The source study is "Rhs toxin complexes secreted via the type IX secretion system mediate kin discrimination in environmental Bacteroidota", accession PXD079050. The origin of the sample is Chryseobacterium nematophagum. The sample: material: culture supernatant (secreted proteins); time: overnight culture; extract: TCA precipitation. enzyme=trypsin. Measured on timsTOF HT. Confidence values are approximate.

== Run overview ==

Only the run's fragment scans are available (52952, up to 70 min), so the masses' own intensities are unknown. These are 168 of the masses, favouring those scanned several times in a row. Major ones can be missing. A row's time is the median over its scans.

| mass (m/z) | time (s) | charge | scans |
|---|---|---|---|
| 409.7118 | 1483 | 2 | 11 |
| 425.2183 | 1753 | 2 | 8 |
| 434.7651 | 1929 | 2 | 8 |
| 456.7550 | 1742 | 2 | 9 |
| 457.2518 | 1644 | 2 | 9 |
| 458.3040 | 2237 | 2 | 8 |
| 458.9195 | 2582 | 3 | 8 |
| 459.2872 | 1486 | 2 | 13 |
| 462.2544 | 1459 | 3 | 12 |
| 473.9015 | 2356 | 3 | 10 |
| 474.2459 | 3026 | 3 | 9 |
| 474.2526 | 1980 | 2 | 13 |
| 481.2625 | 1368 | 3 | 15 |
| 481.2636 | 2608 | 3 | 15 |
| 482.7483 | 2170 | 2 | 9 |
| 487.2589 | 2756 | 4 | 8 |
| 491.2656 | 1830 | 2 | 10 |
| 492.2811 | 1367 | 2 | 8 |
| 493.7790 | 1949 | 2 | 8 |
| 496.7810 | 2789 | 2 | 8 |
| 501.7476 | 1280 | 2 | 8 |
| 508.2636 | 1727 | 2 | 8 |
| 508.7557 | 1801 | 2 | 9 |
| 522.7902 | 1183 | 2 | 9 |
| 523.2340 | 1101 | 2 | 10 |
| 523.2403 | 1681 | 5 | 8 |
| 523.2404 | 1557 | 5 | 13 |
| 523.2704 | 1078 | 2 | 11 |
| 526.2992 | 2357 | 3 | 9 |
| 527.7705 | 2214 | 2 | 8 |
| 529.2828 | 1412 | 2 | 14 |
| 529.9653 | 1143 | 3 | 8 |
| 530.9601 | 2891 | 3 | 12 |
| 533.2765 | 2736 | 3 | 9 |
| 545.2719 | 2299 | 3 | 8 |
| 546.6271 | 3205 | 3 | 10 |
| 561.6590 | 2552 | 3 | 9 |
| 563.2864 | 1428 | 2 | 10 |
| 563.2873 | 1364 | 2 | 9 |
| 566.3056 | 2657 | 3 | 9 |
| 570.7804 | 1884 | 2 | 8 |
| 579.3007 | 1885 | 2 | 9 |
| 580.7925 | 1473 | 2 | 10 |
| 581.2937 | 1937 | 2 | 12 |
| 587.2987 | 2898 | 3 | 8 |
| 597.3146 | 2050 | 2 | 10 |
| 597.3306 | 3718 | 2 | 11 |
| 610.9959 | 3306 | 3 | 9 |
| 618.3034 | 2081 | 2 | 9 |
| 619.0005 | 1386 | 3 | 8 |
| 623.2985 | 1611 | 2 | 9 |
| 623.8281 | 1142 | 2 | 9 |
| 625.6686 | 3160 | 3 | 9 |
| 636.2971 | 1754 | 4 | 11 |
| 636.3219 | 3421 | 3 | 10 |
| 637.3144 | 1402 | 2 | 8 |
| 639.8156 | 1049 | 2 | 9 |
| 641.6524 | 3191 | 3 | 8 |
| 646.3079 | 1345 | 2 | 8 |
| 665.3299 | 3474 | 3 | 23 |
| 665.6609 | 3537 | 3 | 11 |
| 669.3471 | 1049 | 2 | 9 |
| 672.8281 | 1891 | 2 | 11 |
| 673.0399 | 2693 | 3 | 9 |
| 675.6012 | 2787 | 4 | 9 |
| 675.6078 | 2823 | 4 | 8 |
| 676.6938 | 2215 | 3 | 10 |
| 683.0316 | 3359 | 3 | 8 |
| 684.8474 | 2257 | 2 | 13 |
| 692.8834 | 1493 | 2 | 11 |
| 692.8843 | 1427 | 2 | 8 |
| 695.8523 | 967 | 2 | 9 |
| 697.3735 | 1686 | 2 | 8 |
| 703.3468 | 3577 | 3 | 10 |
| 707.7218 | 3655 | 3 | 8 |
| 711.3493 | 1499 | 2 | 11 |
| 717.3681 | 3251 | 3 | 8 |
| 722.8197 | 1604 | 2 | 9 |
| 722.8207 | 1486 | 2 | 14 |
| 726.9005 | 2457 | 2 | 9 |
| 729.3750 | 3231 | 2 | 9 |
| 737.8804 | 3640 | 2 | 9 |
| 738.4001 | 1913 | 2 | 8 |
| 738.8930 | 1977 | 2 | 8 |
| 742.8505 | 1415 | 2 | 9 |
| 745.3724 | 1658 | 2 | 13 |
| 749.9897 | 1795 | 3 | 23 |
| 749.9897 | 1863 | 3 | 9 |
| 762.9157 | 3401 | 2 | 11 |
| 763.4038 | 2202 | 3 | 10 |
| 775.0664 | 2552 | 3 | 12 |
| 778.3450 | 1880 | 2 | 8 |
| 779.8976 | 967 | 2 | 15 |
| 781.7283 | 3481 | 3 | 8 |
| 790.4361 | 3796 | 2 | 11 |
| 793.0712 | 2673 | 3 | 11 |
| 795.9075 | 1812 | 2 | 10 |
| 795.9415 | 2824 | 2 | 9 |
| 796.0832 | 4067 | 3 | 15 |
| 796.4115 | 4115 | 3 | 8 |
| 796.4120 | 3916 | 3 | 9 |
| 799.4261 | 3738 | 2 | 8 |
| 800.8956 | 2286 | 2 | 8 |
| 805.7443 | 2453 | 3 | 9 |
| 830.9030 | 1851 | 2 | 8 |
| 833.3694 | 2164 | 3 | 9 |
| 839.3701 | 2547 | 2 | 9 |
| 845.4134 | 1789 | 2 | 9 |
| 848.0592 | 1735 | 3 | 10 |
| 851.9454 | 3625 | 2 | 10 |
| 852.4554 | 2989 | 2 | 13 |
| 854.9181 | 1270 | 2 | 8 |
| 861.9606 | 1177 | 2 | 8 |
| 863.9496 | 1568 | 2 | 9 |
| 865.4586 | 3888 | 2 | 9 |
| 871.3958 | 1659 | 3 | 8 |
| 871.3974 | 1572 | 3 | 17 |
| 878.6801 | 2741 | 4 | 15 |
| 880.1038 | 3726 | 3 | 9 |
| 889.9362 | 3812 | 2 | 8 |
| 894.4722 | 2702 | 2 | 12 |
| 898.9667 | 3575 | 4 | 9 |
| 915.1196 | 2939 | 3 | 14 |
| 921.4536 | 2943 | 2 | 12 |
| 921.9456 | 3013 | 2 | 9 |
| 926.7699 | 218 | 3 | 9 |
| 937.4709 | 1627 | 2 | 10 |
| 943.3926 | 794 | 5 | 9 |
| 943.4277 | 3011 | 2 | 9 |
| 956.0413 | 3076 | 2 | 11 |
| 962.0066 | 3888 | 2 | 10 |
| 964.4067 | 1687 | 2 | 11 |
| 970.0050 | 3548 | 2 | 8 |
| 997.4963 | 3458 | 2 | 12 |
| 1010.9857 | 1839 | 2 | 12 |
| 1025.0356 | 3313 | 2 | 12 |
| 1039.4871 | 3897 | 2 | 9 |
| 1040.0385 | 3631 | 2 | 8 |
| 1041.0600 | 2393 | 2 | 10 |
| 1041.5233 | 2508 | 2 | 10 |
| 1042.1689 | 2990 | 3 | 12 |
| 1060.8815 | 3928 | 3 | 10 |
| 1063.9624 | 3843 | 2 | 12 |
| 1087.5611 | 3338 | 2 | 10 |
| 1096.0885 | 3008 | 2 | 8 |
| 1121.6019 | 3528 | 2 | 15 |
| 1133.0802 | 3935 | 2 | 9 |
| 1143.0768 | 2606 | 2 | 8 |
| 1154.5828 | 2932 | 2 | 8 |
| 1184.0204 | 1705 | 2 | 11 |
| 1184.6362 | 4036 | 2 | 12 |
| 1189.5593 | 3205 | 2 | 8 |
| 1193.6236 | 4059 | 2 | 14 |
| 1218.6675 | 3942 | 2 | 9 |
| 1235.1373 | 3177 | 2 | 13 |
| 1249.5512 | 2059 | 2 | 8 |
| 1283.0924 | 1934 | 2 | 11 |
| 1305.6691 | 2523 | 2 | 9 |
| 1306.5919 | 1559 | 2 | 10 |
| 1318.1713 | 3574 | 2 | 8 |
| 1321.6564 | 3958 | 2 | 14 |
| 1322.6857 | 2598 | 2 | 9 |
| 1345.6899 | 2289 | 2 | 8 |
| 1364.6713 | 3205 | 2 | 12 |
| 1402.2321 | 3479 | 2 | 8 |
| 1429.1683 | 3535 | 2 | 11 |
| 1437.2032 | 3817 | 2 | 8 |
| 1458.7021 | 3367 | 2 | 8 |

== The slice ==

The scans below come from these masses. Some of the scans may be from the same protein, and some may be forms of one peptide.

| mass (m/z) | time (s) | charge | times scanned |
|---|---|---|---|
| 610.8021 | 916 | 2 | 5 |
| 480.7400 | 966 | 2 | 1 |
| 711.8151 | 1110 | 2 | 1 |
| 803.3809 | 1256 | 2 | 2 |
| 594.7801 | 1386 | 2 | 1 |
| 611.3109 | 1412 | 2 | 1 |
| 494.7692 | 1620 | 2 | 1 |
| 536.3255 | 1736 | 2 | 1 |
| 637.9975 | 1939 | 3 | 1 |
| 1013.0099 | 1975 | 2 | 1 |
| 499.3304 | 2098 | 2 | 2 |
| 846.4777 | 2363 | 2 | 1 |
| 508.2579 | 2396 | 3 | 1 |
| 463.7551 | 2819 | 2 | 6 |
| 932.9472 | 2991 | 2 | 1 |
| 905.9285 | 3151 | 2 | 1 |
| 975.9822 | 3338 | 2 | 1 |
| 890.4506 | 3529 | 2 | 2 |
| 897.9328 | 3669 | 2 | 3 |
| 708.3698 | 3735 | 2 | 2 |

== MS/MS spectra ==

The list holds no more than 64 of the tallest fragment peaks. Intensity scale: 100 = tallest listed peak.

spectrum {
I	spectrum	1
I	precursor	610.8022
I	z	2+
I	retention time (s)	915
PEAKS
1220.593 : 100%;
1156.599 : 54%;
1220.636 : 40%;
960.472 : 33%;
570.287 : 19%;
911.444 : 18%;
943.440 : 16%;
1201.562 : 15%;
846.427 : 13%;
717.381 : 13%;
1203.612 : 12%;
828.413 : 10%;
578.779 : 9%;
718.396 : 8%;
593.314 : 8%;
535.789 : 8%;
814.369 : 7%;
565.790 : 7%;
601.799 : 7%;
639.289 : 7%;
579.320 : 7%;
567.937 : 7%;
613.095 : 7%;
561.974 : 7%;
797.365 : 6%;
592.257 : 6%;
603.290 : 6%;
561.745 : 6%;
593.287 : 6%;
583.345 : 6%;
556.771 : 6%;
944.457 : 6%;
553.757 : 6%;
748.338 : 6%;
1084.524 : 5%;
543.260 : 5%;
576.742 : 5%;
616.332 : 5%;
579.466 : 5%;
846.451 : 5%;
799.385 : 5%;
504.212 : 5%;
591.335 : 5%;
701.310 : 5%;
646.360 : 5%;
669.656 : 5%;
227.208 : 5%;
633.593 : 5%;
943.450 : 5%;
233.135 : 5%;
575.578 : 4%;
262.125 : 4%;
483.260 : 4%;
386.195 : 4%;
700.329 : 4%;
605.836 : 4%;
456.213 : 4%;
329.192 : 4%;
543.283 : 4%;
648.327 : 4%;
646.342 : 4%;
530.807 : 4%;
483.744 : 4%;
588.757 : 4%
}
Peak identities:
y5: 646.360
y6: 717.381
y7: 846.427
y8: 960.472
b4: 504.212
y7-H2O: 828.413
y8-NH3: 943.450
b7-NH3: 814.369
a2: 233.135
precursor-H2O(2+): 601.799
precursor: 1220.593
What it could be:
- M[Oxidation]INEAQKENK (prob. 90%)
Source protein: Glycine zipper 2TM domain-containing protein (D1631_14620, A0A3M7LBG9)

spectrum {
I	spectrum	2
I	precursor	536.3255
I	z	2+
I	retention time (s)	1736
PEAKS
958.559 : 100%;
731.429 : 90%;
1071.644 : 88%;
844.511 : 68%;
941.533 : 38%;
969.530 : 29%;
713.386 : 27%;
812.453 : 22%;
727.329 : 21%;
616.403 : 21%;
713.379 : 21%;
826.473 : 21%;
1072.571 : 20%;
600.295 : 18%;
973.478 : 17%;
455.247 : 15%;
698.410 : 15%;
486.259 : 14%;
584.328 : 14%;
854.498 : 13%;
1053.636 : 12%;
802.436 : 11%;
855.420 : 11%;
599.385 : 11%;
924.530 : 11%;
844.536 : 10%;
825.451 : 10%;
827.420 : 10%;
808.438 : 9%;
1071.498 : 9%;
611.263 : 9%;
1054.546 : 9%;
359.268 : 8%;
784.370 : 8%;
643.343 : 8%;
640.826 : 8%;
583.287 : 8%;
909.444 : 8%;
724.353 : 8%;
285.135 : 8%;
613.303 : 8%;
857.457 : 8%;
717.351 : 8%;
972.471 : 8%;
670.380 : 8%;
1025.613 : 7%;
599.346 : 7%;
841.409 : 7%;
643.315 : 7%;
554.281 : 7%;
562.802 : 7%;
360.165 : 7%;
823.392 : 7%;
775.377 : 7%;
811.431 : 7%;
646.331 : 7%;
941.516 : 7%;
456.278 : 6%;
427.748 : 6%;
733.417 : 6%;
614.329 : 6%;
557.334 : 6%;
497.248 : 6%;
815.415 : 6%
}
Peak identities:
y3: 359.268
y5: 616.403
y6: 731.429
y7: 844.511
y8: 958.559
b6: 713.386
b7: 826.473
y5-NH3: 599.385
y8-NH3: 941.533
precursor: 1071.644
int(IDKE): 486.259
What it could be:
- INIDKEIVK (prob. 99%)
Source protein: DNA helicase RecQ (recQ, A0A3M7L6M7)

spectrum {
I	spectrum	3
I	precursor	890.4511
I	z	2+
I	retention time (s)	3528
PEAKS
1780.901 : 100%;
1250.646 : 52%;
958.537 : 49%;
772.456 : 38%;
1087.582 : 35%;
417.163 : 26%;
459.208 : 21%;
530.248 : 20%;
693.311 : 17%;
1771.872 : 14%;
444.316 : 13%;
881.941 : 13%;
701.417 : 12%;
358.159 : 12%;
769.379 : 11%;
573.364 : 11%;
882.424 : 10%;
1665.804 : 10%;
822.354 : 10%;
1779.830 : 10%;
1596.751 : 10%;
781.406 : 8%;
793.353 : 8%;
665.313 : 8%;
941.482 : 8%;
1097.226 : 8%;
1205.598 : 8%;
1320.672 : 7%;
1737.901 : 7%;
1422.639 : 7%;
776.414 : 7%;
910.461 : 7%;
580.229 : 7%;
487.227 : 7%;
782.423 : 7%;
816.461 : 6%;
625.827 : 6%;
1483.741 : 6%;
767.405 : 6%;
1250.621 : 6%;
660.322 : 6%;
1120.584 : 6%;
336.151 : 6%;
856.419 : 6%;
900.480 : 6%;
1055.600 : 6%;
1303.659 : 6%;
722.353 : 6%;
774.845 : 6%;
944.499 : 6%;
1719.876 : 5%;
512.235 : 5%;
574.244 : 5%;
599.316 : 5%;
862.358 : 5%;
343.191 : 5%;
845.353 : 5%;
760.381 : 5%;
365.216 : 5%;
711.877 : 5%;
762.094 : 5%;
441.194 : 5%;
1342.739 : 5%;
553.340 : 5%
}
Peak identities:
y4: 444.316
y5: 573.364
y6: 701.417
y7: 772.456
y8: 958.537
y9: 1087.582
y10: 1250.646
y10(2+): 625.827
y12(2+): 711.877
y13(2+): 769.379
b3: 358.159
b4: 459.208
b5: 530.248
b6: 693.311
b7: 822.354
y11-H2O: 1303.659
y13-H2O(2+): 760.381
b4-H2O: 441.194
b5-H2O: 512.235
a6: 665.313
precursor-NH3(2+): 881.941
int(EDTA): 417.163
What it could be:
- LEDTAYEWAQEILAK (prob. 99%)
Source protein: 1,4-dihydroxy-2-naphthoyl-CoA synthase (menB, A0A3M7L7V9)

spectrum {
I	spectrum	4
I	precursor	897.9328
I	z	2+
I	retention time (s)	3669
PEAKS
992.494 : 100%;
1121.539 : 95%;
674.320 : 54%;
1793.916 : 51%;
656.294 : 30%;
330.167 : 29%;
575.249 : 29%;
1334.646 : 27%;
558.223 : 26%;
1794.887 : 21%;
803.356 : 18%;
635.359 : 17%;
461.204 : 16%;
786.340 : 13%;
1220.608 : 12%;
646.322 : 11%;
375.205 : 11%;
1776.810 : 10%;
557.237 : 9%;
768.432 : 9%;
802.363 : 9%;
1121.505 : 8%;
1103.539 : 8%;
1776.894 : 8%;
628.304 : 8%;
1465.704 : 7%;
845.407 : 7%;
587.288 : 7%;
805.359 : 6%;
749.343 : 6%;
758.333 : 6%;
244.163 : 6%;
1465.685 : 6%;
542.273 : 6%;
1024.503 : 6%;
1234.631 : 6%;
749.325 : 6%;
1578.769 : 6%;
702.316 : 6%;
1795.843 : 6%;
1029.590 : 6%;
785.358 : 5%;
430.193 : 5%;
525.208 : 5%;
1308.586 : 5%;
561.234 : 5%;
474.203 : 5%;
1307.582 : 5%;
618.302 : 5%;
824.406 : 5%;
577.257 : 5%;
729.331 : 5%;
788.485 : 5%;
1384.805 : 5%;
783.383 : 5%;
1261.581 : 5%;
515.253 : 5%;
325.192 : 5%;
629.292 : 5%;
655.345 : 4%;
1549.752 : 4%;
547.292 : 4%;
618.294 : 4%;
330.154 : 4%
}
Peak identities:
y2: 244.163
y3: 375.205
y5: 635.359
y8: 992.494
y9: 1121.539
y10: 1220.608
y11: 1334.646
y12: 1465.685
y13: 1578.769
b3: 330.167
b4: 461.204
b5: 575.249
b6: 674.320
b7: 803.356
b11: 1307.582
y9-H2O: 1103.539
b5-H2O: 557.237
b5-NH3: 558.223
b7-H2O: 785.358
b7-NH3: 786.340
a6: 646.322
int(DLMN): 474.203
int(PMEFI): 618.294
b11+i: 1308.586
What it could be:
- TDLMNVEPMEFIMPK (prob. 99%)
Source protein: Beta sliding clamp (dnaN, A0A3M7TGK3)

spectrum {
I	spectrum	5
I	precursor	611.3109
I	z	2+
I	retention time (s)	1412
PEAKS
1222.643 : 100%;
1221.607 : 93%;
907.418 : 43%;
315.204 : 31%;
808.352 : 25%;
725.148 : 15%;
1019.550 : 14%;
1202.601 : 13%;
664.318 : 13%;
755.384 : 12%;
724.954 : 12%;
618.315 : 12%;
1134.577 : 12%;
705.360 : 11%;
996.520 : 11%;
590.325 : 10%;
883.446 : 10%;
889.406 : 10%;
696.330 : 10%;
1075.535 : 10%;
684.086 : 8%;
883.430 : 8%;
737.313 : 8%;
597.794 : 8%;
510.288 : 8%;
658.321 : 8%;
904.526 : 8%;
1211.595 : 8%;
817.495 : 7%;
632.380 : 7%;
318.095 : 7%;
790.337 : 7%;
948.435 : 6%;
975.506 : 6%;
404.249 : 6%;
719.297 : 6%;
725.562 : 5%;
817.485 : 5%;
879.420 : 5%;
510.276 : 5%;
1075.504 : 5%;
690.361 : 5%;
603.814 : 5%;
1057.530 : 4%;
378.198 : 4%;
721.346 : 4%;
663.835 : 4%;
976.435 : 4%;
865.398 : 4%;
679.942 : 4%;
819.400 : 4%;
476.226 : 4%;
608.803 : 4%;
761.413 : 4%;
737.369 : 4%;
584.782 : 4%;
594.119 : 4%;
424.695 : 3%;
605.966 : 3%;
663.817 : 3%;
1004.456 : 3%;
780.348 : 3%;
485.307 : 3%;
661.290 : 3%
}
Peak identities:
y3: 315.204
y5: 485.307
y6: 632.380
y8: 817.495
y9: 904.526
y10: 1019.550
y10(2+): 510.276
y11: 1134.577
b3: 318.095
b7: 737.313
b8: 808.352
b9: 907.418
b10: 1004.456
b11: 1075.504
b7-H2O: 719.297
b8-H2O: 790.337
b9-H2O: 889.406
a8: 780.348
a9: 879.420
precursor: 1221.607
What it could be:
- SDDSGKFAVPAK (prob. 99%)
Source protein: Beta sliding clamp (dnaN, A0A3M7TGK3)

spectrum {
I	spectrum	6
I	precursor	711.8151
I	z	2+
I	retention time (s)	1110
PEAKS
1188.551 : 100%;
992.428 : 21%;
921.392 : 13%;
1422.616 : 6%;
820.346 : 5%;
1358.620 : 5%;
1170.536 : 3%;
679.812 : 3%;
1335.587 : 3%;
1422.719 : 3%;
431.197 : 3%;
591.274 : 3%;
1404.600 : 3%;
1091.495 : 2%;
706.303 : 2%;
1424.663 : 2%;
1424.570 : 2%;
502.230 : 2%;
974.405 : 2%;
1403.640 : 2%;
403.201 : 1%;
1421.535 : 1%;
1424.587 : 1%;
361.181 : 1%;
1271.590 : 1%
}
Peak identities:
y3: 361.181
y5: 591.274
y6: 706.303
y7: 820.346
y8: 921.392
y9: 992.428
y10: 1091.495
y11: 1188.551
y12: 1335.587
b4: 431.197
b5: 502.230
y11-H2O: 1170.536
y12-CH4SO: 1271.590
a4: 403.201
precursor-CH4SO(2+): 679.812
precursor: 1422.616
What it could be:
- SM[Oxidation]PVATNDTEEGR (prob. 99%)
Source protein: Glycine zipper 2TM domain-containing protein (D1631_14620, A0A3M7LBG9)

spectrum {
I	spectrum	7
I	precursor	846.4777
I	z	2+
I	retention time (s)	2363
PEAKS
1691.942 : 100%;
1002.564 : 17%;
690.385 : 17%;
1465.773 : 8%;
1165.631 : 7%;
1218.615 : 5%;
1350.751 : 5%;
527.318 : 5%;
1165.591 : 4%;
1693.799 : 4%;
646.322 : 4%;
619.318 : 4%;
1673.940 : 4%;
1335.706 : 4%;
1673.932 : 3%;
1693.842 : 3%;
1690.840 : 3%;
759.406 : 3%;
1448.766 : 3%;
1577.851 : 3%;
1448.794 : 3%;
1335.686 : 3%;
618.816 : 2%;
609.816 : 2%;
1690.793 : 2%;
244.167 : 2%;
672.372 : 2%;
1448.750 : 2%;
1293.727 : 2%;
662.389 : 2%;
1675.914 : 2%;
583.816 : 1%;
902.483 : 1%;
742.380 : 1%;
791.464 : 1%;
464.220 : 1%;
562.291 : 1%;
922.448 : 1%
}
Peak identities:
y2: 244.167
y7: 791.464
y9: 1002.564
y10: 1165.631
y11: 1293.727
y12: 1350.751
y13: 1465.773
b5: 527.318
b6: 690.385
b10: 1165.591
b11(2+): 618.816
b12: 1335.686
b13: 1448.766
y13-NH3: 1448.750
b6-H2O: 672.372
b11-H2O: 1218.615
b11-H2O(2+): 609.816
a6: 662.389
precursor: 1691.942
int(PNYTAV): 646.322
What it could be:
- LIDGKYPNYTAVIPK (prob. 99%)
Source protein: Beta sliding clamp (dnaN, A0A3M7TGK3)

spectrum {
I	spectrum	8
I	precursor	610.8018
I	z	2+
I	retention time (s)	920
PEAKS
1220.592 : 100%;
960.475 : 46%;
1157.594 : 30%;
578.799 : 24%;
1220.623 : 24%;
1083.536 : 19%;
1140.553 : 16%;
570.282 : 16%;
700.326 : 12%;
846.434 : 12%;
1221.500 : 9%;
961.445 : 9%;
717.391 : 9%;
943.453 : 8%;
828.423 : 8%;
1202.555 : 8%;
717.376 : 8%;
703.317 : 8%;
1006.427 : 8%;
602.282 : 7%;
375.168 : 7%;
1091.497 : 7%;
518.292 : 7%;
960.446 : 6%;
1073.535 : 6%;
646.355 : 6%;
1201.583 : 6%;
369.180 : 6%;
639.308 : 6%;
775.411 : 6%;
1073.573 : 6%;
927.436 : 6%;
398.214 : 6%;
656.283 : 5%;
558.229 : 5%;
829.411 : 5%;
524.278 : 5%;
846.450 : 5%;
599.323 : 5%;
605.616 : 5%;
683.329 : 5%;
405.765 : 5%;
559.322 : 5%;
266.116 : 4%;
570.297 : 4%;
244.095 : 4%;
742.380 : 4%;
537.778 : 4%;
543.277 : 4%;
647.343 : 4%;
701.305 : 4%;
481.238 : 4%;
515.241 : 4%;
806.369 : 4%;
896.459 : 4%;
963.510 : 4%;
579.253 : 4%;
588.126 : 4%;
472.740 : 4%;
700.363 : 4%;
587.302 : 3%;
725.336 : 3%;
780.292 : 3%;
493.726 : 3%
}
The same precursor as scan 1 and at about the same time. Recurring here: scan 1's y5, y6, y7 and y8.
Peak identities:
y4: 518.292
y5: 646.355
y6: 717.391
y7: 846.434
y8: 960.475
y9: 1073.573
b3: 375.168
b6: 703.317
b8: 960.446
y6-NH3: 700.363
y7-H2O: 828.423
y7-NH3: 829.411
y8-NH3: 943.453
b5-NH3: 558.229
b6-CH4SO: 639.308
precursor-CH4SO(2+): 578.799
precursor-NH3(2+): 602.282
precursor: 1220.592
What it could be:
- M[Oxidation]INEAQKENK (prob. 99%)
Source protein: Glycine zipper 2TM domain-containing protein (D1631_14620, A0A3M7LBG9)

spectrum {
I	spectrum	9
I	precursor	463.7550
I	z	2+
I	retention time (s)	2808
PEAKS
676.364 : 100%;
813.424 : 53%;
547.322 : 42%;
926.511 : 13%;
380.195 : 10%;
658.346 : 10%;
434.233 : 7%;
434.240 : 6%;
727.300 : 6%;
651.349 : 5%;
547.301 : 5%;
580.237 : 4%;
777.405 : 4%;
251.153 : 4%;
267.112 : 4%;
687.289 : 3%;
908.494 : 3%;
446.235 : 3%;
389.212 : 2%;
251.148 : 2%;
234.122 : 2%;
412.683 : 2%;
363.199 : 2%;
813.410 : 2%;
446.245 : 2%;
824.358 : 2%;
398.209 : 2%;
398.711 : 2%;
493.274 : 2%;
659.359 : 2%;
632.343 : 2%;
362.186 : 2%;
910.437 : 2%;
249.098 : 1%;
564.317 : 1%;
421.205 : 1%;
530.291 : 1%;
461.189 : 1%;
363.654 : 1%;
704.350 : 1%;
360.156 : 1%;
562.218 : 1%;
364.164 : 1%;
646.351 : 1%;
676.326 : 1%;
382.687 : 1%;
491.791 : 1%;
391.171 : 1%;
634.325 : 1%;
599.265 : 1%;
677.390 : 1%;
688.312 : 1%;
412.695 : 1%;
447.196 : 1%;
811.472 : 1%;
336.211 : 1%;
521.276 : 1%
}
Peak identities:
y5: 547.301
y6: 676.364
y7: 813.410
b2: 251.148
b3: 380.195
b7(2+): 398.209
y5-NH3: 530.291
y6-H2O: 658.346
b3-H2O: 362.186
b7(2+)+i: 398.711
What it could be:
- LHEATKDL (prob. 90%)
Source protein: DNA helicase RecQ (recQ, A0A3M7L6M7)

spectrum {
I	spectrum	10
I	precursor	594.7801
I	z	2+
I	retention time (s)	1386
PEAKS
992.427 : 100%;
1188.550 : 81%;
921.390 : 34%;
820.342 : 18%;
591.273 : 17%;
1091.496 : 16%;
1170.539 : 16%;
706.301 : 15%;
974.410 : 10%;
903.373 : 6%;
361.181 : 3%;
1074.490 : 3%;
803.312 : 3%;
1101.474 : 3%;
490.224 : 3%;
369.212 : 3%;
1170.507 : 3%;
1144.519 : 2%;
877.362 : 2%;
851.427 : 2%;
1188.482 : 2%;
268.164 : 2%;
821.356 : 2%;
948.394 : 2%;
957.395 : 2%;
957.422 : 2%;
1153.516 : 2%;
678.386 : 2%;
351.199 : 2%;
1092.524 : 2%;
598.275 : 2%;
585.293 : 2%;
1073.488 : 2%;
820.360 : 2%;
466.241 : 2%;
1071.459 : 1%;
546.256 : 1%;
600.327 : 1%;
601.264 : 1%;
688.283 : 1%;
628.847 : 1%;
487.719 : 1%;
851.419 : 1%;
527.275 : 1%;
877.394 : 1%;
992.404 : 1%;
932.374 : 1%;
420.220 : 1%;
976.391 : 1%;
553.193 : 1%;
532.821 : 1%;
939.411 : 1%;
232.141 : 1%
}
Against scan 6, the neutral mass is about 234.07 Da lighter. Shared peaks include scan 6's y3, y5, y6, y7, y8, y9 and y10. Shifted by that mass: that scan's b5 to 268.164 (b3 here).
Peak identities:
y2: 232.141
y3: 361.181
y4: 490.224
y5: 591.273
y6: 706.301
y7: 820.342
y8: 921.390
y9: 992.427
y10: 1091.496
y10(2+): 546.256
b3: 268.164
b4: 369.212
b6: 598.275
b9: 957.422
y6-H2O: 688.283
y7-NH3: 803.312
y8-H2O: 903.373
y9-H2O: 974.410
y9-H2O(2+): 487.719
y10-H2O: 1073.488
b4-H2O: 351.199
b9-H2O: 939.411
precursor: 1188.550
What it could be:
- PVATNDTEEGR (prob. 99%)
Source protein: Glycine zipper 2TM domain-containing protein (D1631_14620, A0A3M7LBG9)

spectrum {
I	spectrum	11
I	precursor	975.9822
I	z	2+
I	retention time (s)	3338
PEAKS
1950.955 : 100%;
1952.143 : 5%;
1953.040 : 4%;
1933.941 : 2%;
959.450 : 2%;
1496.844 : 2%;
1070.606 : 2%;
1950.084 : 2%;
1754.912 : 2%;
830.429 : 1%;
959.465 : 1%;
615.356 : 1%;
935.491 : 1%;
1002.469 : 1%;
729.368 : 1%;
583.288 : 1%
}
Peak identities:
b7: 830.429
b8: 959.465
precursor: 1950.955
What it could be:
- RTDLMNVEPMEFIMPK (prob. 60%)
Source protein: Beta sliding clamp (dnaN, A0A3M7TGK3), if the peptide is right

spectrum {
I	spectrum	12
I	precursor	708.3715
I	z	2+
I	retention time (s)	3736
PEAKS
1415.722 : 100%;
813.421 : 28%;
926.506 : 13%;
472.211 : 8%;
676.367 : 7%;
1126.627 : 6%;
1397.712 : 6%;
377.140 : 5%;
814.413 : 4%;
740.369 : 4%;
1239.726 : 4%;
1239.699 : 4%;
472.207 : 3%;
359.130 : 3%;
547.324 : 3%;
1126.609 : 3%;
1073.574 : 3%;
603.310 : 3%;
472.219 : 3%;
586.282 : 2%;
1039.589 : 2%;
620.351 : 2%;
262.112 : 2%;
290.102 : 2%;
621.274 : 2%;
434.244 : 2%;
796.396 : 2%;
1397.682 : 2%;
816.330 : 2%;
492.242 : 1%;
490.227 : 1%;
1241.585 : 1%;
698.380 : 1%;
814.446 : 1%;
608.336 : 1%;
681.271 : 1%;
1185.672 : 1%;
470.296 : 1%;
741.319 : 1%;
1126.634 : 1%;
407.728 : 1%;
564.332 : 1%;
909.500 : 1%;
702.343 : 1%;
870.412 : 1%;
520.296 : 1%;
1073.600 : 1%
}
Peak identities: none made
What it could be: unassigned

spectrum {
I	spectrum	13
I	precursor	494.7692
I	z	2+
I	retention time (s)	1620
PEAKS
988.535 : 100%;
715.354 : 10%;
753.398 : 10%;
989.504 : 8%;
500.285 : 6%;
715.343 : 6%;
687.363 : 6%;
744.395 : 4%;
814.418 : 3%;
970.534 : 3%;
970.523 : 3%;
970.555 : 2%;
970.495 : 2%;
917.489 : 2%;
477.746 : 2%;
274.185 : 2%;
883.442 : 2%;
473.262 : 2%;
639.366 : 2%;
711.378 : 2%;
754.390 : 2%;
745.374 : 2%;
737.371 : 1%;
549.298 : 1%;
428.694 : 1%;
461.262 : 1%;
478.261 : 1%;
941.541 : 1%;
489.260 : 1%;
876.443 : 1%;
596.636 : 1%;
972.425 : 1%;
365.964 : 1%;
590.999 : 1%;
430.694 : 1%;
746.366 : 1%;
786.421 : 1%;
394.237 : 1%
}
Peak identities:
y2: 274.185
y4: 500.285
y7: 917.489
b4: 489.260
b6: 715.354
b7: 814.418
y5-NH3: 639.366
y6-NH3: 753.398
a4: 461.262
a7: 786.421
precursor: 988.535
What it could be:
- AFNRPEVR (prob. 95%)
Source protein: 1,4-dihydroxy-2-naphthoyl-CoA synthase (menB, A0A3M7L7V9)

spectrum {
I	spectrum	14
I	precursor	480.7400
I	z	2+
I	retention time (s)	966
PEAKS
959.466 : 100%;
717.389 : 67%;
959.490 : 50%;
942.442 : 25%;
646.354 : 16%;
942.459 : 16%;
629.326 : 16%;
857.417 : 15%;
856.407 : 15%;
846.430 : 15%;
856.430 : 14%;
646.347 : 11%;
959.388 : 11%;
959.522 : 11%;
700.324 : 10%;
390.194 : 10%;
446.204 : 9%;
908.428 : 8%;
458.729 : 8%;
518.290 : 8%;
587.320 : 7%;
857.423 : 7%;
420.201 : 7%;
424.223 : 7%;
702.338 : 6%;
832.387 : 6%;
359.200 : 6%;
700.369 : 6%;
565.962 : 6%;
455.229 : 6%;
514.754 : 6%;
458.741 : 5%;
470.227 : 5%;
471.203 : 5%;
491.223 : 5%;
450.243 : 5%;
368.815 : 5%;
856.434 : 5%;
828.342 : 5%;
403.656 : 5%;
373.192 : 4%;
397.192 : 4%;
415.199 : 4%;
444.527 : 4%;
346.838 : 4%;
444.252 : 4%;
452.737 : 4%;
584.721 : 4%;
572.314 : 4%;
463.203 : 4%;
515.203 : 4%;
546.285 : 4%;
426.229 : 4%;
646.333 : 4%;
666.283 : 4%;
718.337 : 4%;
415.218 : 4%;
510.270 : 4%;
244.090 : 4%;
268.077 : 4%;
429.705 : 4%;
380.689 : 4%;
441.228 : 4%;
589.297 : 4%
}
Compared with scan 8, this peptide measures about 260.12 Da lighter. Recurring here: that scan's y4, y5, y6 and y7. Moved by the same mass: scan 8's b8 to 700.324 (b6 here).
Peak identities:
y3: 390.194
y4: 518.290
y5: 646.354
y6: 717.389
y6(2+): 359.200
y7: 846.430
b2: 244.090
b6: 700.324
y5-NH3: 629.326
y6-NH3: 700.369
y7-NH3(2+): 415.199
What it could be:
- NEAQKENK (prob. 99%)
Source protein: Glycine zipper 2TM domain-containing protein (D1631_14620, A0A3M7LBG9)

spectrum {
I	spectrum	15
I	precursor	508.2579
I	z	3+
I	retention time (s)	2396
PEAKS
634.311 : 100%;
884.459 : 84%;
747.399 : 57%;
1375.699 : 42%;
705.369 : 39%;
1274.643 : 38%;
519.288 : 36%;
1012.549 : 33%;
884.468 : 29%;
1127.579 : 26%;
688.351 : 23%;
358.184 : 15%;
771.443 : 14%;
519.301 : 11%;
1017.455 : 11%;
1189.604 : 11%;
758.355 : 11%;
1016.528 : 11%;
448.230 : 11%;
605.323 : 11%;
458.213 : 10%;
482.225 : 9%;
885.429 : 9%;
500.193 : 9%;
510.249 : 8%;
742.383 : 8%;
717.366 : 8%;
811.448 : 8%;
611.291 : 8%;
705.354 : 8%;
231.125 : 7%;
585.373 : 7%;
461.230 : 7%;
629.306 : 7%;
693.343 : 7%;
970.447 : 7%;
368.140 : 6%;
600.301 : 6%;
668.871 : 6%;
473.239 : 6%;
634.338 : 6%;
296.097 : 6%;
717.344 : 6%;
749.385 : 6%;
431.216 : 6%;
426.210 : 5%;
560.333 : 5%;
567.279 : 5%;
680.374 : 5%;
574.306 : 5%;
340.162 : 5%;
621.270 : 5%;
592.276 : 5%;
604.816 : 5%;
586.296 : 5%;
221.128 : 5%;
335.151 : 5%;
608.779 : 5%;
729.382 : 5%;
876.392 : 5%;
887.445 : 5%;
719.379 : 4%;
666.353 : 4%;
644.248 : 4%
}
Peak identities:
y2: 335.151
y3: 448.230
y4: 634.311
y5: 747.399
y6: 884.459
y7: 1012.549
y8: 1127.579
y9: 1274.643
y10: 1375.699
y10(2+): 688.351
y9-NH3(2+): 629.306
b6-H2O: 758.355
b9-NH3(2+): 586.296
a2: 221.128
What it could be:
- FTFDKHIWIC[Carbamidomethyl]R (prob. 99%)
Source protein: Beta sliding clamp (dnaN, A0A3M7TGK3)

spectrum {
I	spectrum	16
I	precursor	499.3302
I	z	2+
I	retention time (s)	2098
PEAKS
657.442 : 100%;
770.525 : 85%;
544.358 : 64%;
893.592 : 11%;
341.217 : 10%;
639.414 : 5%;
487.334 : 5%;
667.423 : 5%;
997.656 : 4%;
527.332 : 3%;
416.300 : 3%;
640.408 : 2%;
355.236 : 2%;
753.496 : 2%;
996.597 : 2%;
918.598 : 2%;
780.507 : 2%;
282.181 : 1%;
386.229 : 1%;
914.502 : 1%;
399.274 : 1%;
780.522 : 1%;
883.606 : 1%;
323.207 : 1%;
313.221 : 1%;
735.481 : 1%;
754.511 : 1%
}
Peak identities:
y3: 416.300
y4: 487.334
y5: 544.358
y6: 657.442
y7: 770.525
y8: 883.606
b3: 341.217
y3-NH3: 399.274
y5-NH3: 527.332
y6-NH3: 640.408
y7-NH3: 753.496
b3-H2O: 323.207
a3: 313.221
precursor: 997.656
int(LLGA): 355.236
What it could be:
- NLLLGAIKR (prob. 99%)
Source protein: Beta sliding clamp (dnaN, A0A3M7TGK3)

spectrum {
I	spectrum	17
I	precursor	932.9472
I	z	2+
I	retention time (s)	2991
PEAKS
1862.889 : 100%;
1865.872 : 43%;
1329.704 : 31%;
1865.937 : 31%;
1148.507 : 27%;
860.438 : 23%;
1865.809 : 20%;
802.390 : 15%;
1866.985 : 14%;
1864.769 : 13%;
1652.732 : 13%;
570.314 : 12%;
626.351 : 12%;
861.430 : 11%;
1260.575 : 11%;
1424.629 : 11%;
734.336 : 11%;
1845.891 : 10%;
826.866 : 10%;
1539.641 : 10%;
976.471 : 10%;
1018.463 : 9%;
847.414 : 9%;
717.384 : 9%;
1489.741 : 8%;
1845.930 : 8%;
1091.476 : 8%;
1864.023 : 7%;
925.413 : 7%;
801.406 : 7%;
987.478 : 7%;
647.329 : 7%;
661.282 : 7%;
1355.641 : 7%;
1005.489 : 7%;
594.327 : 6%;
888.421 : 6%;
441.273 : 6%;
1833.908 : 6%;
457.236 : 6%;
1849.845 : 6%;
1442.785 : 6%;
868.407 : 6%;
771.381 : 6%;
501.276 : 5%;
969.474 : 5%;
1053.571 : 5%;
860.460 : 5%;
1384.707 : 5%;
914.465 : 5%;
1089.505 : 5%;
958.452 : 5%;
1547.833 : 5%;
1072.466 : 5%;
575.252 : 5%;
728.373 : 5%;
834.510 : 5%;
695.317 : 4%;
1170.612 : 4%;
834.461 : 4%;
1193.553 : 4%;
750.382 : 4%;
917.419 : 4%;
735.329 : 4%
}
Peak identities:
y6: 734.336
y7: 847.414
y8: 976.471
y9: 1091.476
y10: 1148.507
y12: 1424.629
y13: 1539.641
y14: 1652.732
y14(2+): 826.866
b4: 441.273
b5: 570.314
b6: 717.384
b9: 1018.463
y8-H2O: 958.452
What it could be:
- VLLDEFGDELSDEEVR (prob. 99%)
Source protein: DNA helicase RecQ (recQ, A0A3M7L6M7)
Probable co-eluting peptide: NMVTGAAQMDGAILVC[Carbamidomethyl]AATDGPM[Oxidation]PQTR, charge 3, m/z 931.43; its peaks: y4 501.276, y7 802.390, y8 917.419, y10 1089.505, b13 1260.575

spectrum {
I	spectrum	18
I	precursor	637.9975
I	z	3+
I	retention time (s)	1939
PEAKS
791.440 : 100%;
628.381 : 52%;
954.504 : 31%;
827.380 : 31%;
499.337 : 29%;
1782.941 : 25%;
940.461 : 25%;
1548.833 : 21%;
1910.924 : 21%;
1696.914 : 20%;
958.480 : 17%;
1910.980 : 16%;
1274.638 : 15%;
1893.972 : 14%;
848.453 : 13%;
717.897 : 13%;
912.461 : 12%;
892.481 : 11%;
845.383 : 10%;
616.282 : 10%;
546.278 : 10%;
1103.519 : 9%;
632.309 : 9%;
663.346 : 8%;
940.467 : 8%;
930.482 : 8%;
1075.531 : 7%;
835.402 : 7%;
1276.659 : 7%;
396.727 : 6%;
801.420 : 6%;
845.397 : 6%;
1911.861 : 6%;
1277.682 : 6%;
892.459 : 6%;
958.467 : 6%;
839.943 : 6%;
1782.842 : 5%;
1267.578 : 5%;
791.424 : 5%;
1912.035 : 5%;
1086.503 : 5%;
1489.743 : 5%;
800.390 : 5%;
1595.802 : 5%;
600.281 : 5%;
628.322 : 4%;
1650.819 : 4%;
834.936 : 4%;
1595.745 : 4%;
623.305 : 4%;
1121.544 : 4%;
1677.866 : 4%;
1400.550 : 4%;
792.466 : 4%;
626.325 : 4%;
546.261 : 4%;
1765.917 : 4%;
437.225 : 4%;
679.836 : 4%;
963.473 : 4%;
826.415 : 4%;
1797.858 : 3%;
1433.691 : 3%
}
Peak identities:
y4: 499.337
y5: 628.381
y6: 791.440
y7: 954.504
y11(2+): 717.897
y12: 1548.833
y13(2+): 848.453
y14: 1782.941
b7: 845.397
b8: 958.480
b9: 1121.544
y13-NH3(2+): 839.943
y14-NH3: 1765.917
b5-H2O: 616.282
b7-H2O: 827.380
b8-H2O: 940.461
b9-H2O: 1103.519
b10-NH3: 1267.578
b13-H2O: 1650.819
a8: 930.482
What it could be:
- ESFNRPNLYYEVRPK (prob. 99%)
Source protein: DNA helicase RecQ (recQ, A0A3M7L6M7)

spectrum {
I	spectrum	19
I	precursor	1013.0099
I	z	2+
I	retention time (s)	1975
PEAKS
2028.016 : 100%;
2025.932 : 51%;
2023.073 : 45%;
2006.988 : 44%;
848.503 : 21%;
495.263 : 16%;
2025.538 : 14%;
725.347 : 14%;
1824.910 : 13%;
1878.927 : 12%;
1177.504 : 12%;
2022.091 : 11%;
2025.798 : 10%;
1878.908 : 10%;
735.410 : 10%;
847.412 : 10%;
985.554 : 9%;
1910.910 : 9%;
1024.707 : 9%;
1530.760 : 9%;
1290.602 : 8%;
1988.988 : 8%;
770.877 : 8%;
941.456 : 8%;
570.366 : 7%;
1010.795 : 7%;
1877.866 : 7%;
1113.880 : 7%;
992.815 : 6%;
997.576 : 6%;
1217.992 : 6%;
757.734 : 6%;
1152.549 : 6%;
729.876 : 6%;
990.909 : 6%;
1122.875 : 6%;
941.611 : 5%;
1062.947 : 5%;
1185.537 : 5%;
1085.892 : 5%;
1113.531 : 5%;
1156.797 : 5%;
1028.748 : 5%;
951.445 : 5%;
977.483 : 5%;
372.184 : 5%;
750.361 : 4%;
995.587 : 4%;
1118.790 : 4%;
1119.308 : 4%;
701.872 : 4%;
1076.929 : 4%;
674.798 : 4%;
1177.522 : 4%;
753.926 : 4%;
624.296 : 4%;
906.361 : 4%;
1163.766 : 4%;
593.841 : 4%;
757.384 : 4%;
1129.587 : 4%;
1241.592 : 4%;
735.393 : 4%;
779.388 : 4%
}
Peak identities:
y4: 495.263
y5: 624.296
y6: 725.347
y10: 1177.504
y11: 1290.602
y13(2+): 770.877
y16: 1824.910
b4: 372.184
b7: 735.410
b8: 848.503
b9: 985.554
b14: 1530.760
b15(2+): 847.412
b17: 1878.908
What it could be:
- LSGNILHLHAEDTEYANK (prob. 99%)
Source protein: Beta sliding clamp (dnaN, A0A3M7TGK3)

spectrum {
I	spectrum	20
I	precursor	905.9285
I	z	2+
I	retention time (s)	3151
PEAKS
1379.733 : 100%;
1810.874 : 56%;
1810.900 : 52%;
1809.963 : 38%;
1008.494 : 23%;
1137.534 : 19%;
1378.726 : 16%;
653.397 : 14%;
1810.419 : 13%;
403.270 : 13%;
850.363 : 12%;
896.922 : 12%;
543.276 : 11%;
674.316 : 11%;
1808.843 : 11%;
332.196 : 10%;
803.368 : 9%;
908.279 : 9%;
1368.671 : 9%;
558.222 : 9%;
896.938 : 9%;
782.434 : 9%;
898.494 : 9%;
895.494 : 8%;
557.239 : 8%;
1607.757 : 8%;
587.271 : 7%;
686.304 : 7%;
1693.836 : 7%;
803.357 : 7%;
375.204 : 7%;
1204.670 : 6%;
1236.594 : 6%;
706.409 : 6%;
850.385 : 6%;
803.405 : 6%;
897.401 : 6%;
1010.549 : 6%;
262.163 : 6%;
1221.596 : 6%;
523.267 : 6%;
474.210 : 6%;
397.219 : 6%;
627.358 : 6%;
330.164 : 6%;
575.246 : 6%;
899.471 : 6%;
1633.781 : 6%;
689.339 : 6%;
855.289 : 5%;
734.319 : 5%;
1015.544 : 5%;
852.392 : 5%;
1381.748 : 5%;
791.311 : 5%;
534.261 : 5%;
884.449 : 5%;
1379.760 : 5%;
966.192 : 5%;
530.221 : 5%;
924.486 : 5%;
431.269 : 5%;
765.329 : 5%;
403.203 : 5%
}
Against scan 4, this peptide measures about 15.99 Da heavier. Recurring here: scan 4's b3, b5, b6, b7 and y3. Moved by the same mass: scan 4's y8 to 1008.494, y9 to 1137.534, y10 to 1236.594.
Peak identities:
y3: 375.204
y8: 1008.494
y9: 1137.534
y10: 1236.594
b3: 330.164
b5: 575.246
b6: 674.316
b7: 803.357
b5-H2O: 557.239
b5-NH3: 558.222
precursor-H2O(2+): 896.922
precursor-NH3(2+): 897.401
What it could be:
- TDLMNVEPM[Oxidation]EFIMPK (prob. 85%)
Source protein: Beta sliding clamp (dnaN, A0A3M7TGK3)

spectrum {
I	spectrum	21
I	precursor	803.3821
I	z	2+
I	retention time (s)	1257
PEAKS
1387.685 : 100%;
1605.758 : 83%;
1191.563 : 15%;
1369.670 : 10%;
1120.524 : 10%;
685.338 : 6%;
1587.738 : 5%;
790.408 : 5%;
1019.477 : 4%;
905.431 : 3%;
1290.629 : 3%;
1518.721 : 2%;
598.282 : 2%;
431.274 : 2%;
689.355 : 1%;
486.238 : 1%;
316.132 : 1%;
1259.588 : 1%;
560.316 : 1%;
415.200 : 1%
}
Peak identities:
y4: 431.274
y5: 560.316
y6: 689.355
y7: 790.408
y8: 905.431
y9: 1019.477
y10: 1120.524
y11: 1191.563
y12: 1290.629
y13: 1387.685
y14: 1518.721
b3: 316.132
b4: 415.200
b5: 486.238
y13-H2O: 1369.670
y13-H2O(2+): 685.338
precursor: 1605.758
int(PVATND): 598.282
What it could be:
- SMPVATNDTEEGRAK (prob. 99%)
Source protein: Glycine zipper 2TM domain-containing protein (D1631_14620, A0A3M7LBG9)

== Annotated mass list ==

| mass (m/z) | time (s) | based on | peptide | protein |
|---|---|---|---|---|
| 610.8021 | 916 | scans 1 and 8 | M[Oxidation]INEAQKENK | Glycine zipper 2TM domain-containing protein (A0A3M7LBG9) |
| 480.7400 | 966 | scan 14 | NEAQKENK | Glycine zipper 2TM domain-containing protein (A0A3M7LBG9) |
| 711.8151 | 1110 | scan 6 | SM[Oxidation]PVATNDTEEGR | Glycine zipper 2TM domain-containing protein (A0A3M7LBG9) |
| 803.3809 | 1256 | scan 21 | SMPVATNDTEEGRAK | Glycine zipper 2TM domain-containing protein (A0A3M7LBG9) |
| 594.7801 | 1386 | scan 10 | PVATNDTEEGR | Glycine zipper 2TM domain-containing protein (A0A3M7LBG9) |
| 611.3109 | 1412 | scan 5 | SDDSGKFAVPAK | dnaN |
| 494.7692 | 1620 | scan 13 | AFNRPEVR | menB |
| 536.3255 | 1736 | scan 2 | INIDKEIVK | recQ |
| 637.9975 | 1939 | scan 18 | ESFNRPNLYYEVRPK | recQ |
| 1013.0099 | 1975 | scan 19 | LSGNILHLHAEDTEYANK | dnaN |
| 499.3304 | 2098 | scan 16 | NLLLGAIKR | dnaN |
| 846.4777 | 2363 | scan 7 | LIDGKYPNYTAVIPK | dnaN |
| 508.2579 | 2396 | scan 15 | FTFDKHIWIC[Carbamidomethyl]R | dnaN |
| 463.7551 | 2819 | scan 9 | LHEATKDL | recQ |
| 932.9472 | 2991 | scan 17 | VLLDEFGDELSDEEVR | recQ |
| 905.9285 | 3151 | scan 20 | TDLMNVEPM[Oxidation]EFIMPK | dnaN |
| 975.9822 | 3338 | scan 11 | RTDLMNVEPMEFIMPK (uncertain) | dnaN, if the peptide is right |
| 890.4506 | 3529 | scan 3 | LEDTAYEWAQEILAK | menB |
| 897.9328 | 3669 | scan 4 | TDLMNVEPMEFIMPK | dnaN |
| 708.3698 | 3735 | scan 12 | unlabelled | - |

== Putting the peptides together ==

- Scans 1, 6, 8, 10, 14 and 21: 5 peptides of Glycine zipper 2TM domain-containing protein (D1631_14620, A0A3M7LBG9). These scans cover residues 193-207 and 221-230 of its 230 residues.
- Scans 2, 9, 17 and 18: 4 peptides of DNA helicase RecQ (recQ, A0A3M7L6M7). These scans cover residues 204-227, 410-417 and 707-722 of its 734 residues.
- Scans 3 and 13: 2 peptides of 1,4-dihydroxy-2-naphthoyl-CoA synthase (menB, A0A3M7L7V9). These scans cover residues 25-32 and 203-217 of its 278 residues.
- Scans 4, 5, 7, 15, 16, 19 and 20: 6 peptides of Beta sliding clamp (dnaN, A0A3M7TGK3). These scans cover residues 61-72, 187-201, 229-254, 265-273 and 289-306 of its 376 residues. Scan 11 may belong here too.